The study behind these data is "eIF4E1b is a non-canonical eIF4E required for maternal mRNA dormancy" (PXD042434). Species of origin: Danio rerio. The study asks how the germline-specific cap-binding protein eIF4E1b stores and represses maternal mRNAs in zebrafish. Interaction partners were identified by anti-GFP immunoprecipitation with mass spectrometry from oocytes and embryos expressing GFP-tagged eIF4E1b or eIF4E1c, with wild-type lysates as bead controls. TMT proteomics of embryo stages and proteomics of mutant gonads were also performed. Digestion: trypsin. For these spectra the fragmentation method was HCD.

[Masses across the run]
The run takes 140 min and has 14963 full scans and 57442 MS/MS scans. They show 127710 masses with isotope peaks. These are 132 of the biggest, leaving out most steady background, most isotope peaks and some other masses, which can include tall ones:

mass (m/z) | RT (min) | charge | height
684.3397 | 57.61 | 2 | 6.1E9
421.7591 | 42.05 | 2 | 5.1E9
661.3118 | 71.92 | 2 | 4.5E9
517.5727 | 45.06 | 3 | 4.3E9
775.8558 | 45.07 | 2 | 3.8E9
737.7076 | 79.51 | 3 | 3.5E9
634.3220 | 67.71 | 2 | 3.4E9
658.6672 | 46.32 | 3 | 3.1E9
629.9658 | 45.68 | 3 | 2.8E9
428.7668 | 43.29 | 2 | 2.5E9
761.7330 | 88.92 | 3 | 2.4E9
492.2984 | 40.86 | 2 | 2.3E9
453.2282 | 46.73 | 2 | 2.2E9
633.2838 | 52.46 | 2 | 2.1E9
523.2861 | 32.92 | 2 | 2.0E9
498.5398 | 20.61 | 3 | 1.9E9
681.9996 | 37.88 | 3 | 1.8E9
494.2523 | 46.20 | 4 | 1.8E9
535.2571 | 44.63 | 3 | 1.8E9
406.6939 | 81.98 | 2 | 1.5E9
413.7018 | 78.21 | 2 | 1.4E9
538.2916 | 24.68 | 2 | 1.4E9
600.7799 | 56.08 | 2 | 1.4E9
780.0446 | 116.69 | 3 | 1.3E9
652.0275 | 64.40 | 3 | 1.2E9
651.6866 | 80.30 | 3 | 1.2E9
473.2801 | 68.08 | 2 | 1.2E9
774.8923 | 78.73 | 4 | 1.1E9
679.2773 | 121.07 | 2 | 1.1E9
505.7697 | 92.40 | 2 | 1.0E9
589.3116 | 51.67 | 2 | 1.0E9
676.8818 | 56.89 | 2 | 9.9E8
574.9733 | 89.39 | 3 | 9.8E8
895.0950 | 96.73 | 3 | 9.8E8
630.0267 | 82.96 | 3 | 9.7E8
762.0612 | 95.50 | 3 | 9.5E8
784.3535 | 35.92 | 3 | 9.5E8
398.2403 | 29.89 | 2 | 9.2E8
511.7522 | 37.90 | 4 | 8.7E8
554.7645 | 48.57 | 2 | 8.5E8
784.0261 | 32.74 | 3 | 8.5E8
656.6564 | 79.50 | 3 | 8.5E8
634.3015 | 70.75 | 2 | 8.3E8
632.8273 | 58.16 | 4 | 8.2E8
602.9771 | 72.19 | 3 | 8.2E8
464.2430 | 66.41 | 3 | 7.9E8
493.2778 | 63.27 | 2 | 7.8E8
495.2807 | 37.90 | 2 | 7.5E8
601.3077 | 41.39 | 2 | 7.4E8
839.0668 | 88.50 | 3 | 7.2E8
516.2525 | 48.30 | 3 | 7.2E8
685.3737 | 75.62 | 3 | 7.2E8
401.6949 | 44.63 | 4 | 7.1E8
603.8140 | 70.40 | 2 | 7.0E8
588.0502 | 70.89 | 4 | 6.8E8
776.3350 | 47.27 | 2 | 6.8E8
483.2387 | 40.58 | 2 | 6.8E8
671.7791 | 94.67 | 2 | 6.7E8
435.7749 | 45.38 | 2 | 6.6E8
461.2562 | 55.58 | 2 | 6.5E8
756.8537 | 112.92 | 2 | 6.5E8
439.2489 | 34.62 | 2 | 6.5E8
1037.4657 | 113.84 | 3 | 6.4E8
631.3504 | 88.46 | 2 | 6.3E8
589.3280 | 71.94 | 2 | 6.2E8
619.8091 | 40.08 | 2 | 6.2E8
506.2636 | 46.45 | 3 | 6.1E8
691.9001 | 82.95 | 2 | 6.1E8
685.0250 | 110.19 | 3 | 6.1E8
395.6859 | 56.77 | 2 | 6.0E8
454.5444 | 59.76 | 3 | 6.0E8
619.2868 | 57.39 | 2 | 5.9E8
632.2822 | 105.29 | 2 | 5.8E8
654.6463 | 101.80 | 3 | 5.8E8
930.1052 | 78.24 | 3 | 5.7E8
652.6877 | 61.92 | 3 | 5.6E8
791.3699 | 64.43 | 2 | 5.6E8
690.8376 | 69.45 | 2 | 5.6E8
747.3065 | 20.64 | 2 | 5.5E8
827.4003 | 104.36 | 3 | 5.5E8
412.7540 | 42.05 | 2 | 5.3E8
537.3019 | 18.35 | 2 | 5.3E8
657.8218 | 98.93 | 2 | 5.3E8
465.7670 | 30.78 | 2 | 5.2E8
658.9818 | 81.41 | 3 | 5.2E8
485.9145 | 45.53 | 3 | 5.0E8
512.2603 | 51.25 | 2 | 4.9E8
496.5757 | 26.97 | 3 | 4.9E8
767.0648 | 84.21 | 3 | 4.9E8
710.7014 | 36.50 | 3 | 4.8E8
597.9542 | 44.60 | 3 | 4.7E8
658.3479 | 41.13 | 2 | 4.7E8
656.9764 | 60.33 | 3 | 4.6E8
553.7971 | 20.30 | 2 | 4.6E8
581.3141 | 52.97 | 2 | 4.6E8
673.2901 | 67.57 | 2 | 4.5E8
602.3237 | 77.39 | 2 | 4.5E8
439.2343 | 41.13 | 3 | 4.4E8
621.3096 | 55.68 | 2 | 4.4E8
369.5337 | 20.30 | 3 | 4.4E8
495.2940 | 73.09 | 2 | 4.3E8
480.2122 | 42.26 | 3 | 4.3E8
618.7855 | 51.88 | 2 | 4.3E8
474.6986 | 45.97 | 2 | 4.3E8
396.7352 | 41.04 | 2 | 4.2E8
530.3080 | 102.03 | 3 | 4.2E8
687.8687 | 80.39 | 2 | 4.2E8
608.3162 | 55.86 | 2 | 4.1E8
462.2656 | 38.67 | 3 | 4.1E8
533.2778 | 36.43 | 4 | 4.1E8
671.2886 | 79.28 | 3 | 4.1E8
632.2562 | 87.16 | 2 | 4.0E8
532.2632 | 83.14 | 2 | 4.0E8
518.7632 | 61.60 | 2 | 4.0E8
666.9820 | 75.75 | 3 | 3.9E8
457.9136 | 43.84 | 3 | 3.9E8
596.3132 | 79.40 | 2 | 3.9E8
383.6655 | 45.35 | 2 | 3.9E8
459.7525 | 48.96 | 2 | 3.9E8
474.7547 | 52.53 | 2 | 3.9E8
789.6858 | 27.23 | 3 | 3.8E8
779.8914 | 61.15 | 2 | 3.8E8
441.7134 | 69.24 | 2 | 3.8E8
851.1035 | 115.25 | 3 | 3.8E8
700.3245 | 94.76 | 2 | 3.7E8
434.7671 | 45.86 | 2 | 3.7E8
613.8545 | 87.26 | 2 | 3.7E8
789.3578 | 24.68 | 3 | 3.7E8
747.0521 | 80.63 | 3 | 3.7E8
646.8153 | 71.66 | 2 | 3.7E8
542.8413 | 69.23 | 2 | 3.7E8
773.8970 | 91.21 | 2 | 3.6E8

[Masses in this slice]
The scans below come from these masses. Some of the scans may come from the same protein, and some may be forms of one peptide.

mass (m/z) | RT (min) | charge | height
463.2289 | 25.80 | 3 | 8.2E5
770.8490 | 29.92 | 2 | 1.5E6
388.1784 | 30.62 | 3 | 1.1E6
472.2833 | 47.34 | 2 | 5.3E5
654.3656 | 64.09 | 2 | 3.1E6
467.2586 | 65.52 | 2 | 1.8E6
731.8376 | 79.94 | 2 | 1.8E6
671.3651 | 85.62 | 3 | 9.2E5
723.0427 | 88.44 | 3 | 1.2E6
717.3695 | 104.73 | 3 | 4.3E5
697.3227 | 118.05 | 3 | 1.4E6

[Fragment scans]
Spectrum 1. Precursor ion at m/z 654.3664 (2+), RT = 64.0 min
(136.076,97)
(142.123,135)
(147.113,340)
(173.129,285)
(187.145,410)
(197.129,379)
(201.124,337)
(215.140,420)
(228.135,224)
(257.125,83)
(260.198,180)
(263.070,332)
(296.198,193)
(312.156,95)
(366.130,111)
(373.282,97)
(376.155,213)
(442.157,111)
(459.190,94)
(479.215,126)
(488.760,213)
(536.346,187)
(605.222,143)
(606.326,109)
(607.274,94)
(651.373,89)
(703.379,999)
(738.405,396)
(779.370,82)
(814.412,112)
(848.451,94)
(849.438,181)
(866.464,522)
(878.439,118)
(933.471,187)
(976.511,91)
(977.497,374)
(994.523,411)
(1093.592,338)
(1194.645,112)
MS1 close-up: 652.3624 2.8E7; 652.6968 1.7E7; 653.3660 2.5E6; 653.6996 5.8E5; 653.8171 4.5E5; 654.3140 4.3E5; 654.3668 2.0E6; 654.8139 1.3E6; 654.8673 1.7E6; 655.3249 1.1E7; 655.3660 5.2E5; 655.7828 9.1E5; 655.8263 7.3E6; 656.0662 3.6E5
Fragment assignments: no ion series assigned
Peptide: unidentified

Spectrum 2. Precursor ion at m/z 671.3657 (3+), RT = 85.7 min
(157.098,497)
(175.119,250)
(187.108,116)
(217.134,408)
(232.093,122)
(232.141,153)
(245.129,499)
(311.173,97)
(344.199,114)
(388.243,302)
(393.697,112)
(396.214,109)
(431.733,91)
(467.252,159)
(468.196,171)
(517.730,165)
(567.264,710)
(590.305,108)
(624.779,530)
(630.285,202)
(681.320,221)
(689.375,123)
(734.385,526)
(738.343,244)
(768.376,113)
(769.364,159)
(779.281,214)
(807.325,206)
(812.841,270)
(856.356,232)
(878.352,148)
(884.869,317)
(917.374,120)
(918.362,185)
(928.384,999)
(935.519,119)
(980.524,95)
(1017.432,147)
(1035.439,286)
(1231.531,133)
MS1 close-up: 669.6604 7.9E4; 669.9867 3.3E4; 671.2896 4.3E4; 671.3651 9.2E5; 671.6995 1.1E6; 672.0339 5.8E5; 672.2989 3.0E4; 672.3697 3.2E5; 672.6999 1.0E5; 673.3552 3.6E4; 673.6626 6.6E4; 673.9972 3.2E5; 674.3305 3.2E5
Fragment assignments:
  734.385 y_6
  980.524 y_8
  245.129 b_2
  344.199 b_3
  396.214 b_7^2
  431.733 b_8^2
  467.252 b_9^2
  217.134 a_2
  311.173 internal VPN
  590.305 internal PNVHAA
Peptide: PFVPNVHAAVFVPSFQQK - 90%

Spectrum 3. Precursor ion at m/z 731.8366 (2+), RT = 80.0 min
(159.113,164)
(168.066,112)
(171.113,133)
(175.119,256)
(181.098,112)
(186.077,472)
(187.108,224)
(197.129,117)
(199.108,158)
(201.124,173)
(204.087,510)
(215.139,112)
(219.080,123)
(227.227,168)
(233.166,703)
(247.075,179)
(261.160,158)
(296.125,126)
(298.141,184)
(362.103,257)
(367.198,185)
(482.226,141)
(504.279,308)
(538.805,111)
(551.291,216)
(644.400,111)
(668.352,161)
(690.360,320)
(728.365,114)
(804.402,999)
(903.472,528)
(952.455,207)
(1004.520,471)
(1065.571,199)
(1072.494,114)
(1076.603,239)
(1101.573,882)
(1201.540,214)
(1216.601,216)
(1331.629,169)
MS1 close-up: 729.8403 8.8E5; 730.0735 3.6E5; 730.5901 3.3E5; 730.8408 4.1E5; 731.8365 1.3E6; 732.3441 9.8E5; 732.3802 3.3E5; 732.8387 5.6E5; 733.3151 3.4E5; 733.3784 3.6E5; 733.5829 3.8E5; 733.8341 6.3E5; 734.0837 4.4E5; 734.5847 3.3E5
Fragment assignments:
  175.119 y_1
  504.279 y_4
  690.360 y_5
  804.402 y_6
  903.472 y_7
  1004.520 y_8
  1101.573 y_9
  551.291 y_9^2
  1216.601 y_10
  1331.629 y_11
  247.075 b_2
  362.103 b_3
  219.080 a_2
  171.113 internal PT-28
  181.098 internal PT-18
  199.108 internal PT
  201.124 internal TV
Peptide: MDDPTVNWSLER - 99%

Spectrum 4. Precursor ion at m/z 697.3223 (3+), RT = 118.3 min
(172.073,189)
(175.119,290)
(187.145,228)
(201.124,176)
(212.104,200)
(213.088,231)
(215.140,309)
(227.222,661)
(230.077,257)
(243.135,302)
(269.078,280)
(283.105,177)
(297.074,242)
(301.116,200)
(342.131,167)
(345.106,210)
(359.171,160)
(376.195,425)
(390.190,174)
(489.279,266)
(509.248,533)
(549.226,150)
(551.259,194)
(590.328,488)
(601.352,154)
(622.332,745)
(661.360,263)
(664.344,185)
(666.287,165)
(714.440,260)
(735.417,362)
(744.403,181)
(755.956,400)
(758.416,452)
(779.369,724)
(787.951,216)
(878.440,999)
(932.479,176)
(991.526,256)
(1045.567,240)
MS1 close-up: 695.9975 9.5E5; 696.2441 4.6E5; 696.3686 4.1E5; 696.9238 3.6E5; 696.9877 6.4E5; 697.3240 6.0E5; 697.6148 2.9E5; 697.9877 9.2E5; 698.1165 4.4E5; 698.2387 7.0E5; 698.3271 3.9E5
Fragment assignments:
  175.119 y_1
  509.248 y_4
  622.332 y_5
  735.417 y_6
  297.074 b_2
  269.078 a_2
Peptide: C[+45.9877]FIEEIPDETMIIGNYR as its M+1 isotope - 90%

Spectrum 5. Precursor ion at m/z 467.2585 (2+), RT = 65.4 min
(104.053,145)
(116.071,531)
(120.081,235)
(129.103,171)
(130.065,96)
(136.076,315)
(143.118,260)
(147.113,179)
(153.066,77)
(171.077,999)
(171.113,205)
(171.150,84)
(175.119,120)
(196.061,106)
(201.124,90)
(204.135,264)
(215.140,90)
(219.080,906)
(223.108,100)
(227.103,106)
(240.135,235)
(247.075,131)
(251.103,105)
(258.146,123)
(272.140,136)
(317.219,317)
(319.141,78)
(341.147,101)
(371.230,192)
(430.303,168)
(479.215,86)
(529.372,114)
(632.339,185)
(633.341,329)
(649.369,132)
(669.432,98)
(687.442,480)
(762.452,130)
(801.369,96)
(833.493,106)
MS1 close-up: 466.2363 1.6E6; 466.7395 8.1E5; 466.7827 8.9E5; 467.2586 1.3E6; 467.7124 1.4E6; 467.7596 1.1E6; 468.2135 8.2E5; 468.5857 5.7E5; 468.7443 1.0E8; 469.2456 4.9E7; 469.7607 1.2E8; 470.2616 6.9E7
Fragment assignments:
  147.113 y_1
  204.135 y_2
  317.219 y_3
  430.303 y_4
  529.372 y_5
  687.442 y_7
  247.075 b_2
  129.103 y_1-18
  669.432 y_7-18
  219.080 a_2
  240.135 internal GTV-18
  258.146 internal GTV
  371.230 internal GTVI
  104.053 Imm-M
Peptide: DMGTVILGK - 99%

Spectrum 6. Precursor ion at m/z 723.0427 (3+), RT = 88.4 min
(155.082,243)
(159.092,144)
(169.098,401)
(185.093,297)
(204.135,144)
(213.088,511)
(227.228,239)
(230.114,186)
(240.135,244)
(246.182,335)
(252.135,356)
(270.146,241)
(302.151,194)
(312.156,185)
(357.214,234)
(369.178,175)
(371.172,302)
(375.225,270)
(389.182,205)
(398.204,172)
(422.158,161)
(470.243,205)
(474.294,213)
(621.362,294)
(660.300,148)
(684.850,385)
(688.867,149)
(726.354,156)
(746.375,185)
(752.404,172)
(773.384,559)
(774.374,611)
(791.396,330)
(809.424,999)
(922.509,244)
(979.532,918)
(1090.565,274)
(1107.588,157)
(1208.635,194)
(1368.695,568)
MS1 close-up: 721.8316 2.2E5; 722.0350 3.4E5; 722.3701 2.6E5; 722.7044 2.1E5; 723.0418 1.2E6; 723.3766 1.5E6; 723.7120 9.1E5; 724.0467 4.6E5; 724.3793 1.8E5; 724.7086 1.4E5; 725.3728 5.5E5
Fragment assignments:
  246.182 y_2
  375.225 y_3
  474.294 y_4
  621.362 y_5
  752.404 y_6
  809.424 y_7
  922.509 y_8
  979.532 y_9
  1107.588 y_10
  1208.635 y_11
  688.867 y_13^2
  791.396 b_6
  357.214 y_3-18
  1090.565 y_10-17
  240.135 b_2-17
  369.178 b_3-17
  185.093 b_3-17^2
  660.300 b_5-18
  773.384 b_6-18
  774.374 b_6-17
  169.098 internal PA
  230.114 internal TQ
  252.135 internal PAT-18
  270.146 internal PAT
  302.151 internal LGM
  398.204 internal PATQ
  422.158 internal EEY
Peptide: QKEEYLPATQGLGMFVEVK - 99%

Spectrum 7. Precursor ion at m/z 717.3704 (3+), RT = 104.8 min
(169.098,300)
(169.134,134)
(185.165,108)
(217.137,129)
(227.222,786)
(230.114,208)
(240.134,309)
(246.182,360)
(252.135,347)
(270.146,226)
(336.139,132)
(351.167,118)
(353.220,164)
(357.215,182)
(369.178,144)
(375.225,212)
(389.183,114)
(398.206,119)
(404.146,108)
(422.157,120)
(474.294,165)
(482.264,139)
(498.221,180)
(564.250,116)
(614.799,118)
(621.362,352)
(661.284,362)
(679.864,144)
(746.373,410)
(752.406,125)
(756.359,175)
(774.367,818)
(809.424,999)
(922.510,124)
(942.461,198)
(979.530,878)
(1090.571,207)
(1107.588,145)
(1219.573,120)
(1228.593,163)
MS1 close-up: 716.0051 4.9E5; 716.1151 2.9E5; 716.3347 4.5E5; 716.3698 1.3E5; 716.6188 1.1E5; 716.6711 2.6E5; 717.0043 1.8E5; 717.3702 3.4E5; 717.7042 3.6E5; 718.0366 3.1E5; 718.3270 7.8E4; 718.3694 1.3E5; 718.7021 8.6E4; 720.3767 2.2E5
Against scan 6, this peptide measures about 17.02 Da lighter. Recurring here: scan 6's y_3, y_4, y_5, y_6, y_7, y_8, y_9 and y_10. Moved by the same mass: that scan's b_6 to 774.367.
Fragment assignments:
  246.182 y_2
  375.225 y_3
  474.294 y_4
  621.362 y_5
  752.406 y_6
  809.424 y_7
  922.510 y_8
  979.530 y_9
  1107.588 y_10
  240.134 b_2
  369.178 b_3
  498.221 b_4
  661.284 b_5
  774.367 b_6
  942.461 b_8
  1228.593 b_11
  614.799 b_11^2
  357.215 y_3-18
  1090.571 y_10-17
  679.864 y_13-18^2
  351.167 b_3-18
  756.359 b_6-18
  746.373 a_6
  169.098 internal PA
  230.114 internal TQ
  252.135 internal PAT-18
  270.146 internal PAT
  336.139 internal GMF
  398.206 internal PATQ
  404.146 internal EEY-18
  422.157 internal EEY
Peptide: [Gln->pyro-Glu]-QKEEYLPATQGLGMFVEVK - 99%

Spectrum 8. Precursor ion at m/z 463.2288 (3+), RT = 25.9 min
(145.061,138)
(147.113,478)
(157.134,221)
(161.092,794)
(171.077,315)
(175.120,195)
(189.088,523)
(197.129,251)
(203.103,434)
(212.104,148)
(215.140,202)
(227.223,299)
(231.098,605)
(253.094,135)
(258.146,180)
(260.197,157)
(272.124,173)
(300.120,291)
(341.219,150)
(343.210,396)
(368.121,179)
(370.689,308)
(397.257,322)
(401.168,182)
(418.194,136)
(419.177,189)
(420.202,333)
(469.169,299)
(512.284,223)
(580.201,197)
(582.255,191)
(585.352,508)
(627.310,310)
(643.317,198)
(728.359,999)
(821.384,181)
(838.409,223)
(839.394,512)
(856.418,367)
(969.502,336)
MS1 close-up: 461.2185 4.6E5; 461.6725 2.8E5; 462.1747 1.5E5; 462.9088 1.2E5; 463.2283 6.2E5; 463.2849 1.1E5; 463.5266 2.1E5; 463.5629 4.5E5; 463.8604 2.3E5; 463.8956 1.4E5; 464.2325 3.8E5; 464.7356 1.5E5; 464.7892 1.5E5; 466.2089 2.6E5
Fragment assignments:
  147.113 y_1
  260.197 y_2
  397.257 y_3
  512.284 y_4
  627.310 y_5
  728.359 y_6
  856.418 y_7
  969.502 y_8
  189.088 b_2
  419.177 b_4
  838.409 y_7-18
  839.394 y_7-17
  420.202 y_7-17^2
  171.077 b_2-18
  272.124 b_3-18
  401.168 b_4-18
  161.092 a_2
  203.103 internal TE-28
  231.098 internal TE
  253.094 internal DH
  368.121 internal DDH
  469.169 internal TDDH
Peptide: TSTEIQTDDHIK - 99%

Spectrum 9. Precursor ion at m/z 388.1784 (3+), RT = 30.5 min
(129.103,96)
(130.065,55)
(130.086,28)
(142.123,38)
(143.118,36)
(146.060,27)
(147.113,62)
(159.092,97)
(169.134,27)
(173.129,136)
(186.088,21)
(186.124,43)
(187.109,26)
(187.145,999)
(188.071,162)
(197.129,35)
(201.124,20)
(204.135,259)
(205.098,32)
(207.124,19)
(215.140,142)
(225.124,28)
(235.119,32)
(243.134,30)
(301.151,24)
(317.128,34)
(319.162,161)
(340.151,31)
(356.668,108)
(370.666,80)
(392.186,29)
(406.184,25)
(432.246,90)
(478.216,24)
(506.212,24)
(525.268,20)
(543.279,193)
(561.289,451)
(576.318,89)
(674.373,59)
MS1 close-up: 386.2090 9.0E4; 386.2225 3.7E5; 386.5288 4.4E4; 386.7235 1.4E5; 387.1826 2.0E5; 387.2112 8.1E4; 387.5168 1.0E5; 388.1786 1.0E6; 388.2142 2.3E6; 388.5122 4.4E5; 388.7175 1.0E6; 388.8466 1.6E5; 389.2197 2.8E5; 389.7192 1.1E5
Fragment assignments:
  205.098 y_1
  506.212 b_5
  370.666 b_7^2
  406.184 b_8^2
  478.216 a_5
  159.092 Imm-W
Peptide: SGSHHPHAFW - 75%

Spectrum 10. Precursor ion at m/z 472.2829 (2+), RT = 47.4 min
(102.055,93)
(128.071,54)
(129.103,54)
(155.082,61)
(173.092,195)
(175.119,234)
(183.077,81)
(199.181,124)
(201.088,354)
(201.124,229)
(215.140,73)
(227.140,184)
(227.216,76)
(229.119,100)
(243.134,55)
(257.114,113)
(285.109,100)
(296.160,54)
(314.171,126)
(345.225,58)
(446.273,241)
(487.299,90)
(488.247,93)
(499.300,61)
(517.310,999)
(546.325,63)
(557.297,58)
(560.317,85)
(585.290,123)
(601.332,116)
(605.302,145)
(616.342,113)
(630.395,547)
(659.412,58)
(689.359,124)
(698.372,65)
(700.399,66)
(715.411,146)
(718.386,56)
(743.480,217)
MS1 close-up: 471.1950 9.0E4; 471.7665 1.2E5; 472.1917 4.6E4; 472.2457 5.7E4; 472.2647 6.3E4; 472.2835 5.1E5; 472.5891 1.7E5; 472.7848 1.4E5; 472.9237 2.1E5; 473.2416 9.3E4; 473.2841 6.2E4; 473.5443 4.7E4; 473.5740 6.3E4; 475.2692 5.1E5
Fragment assignments:
  175.119 y_1
  345.225 y_3
  446.273 y_4
  517.310 y_5
  630.395 y_6
  743.480 y_7
  201.088 b_2
  314.171 b_3
  499.300 y_5-18
  183.077 b_2-18
  296.160 b_3-18
  102.055 a_1
  173.092 a_2
Peptide: EALIATAVR - 99%

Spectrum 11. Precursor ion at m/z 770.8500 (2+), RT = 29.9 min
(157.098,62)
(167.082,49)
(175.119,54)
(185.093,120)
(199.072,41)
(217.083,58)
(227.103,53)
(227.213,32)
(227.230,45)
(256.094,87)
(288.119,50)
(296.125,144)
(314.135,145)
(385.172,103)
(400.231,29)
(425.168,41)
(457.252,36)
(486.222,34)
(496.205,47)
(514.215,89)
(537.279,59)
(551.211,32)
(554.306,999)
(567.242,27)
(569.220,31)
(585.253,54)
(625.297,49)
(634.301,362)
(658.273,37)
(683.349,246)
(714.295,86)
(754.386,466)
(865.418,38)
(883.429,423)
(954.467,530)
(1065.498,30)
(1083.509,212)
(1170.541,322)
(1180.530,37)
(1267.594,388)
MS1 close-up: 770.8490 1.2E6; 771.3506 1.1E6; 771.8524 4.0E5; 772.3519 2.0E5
Fragment assignments:
  175.119 y_1
  400.231 y_4
  457.252 y_5
  554.306 y_6
  683.349 y_7
  754.386 y_8
  883.429 y_9
  954.467 y_10
  1083.509 y_11
  1170.541 y_12
  1267.594 y_13
  634.301 y_13^2
  658.273 b_7
  537.279 y_6-17
  865.418 y_9-18
  1065.498 y_11-18
  625.297 y_13-18^2
  256.094 b_3-18
  569.220 b_6-18
  157.098 internal PS-28
  167.082 internal PS-18
  185.093 internal PS
  199.072 internal SE-18
  217.083 internal SE
  227.103 internal EP
  288.119 internal SEA
  296.125 internal SEP-18
  314.135 internal SEP
  385.172 internal PSEA
  514.215 internal PSEAE
  585.253 internal PSEAEA
Peptide: GSEPSEAEAEPGGPAR - 99%

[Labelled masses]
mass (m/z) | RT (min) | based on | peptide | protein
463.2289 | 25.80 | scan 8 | TSTEIQTDDHIK | Uncharacterized protein isoform X1 (A0A8M1Q2B3)
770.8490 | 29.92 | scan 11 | GSEPSEAEAEPGGPAR | gspt1l
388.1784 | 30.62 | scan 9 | SGSHHPHAFW (uncertain) | Uncharacterized protein (A0AC58IMU3), if the peptide is right
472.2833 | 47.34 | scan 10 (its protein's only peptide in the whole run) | EALIATAVR | pex14 (rests on one peptide)
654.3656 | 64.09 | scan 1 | unknown | -
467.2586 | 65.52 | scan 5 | DMGTVILGK | gspt1l
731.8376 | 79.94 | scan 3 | MDDPTVNWSLER | gspt1l
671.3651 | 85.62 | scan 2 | PFVPNVHAAVFVPSFQQK | gspt1l
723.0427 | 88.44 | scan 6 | QKEEYLPATQGLGMFVEVK | tmed9
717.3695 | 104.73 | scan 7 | [Gln->pyro-Glu]-QKEEYLPATQGLGMFVEVK | tmed9
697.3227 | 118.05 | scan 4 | C[+45.9877]FIEEIPDETMIIGNYR as its M+1 isotope | tmed9

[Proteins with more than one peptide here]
- Scans 2, 3, 5 and 11: 4 peptides of G1 to S phase transition 1 (gspt1l, Q7T358). These scans cover residues 38-55, 99-114, 300-311 and 390-398 of its 577 residues.
- Scans 4, 6 and 7: 2 peptides of Tmed9 protein (tmed9, Q561X2). These scans cover residues 37-53 and 60-78 of its 223 residues.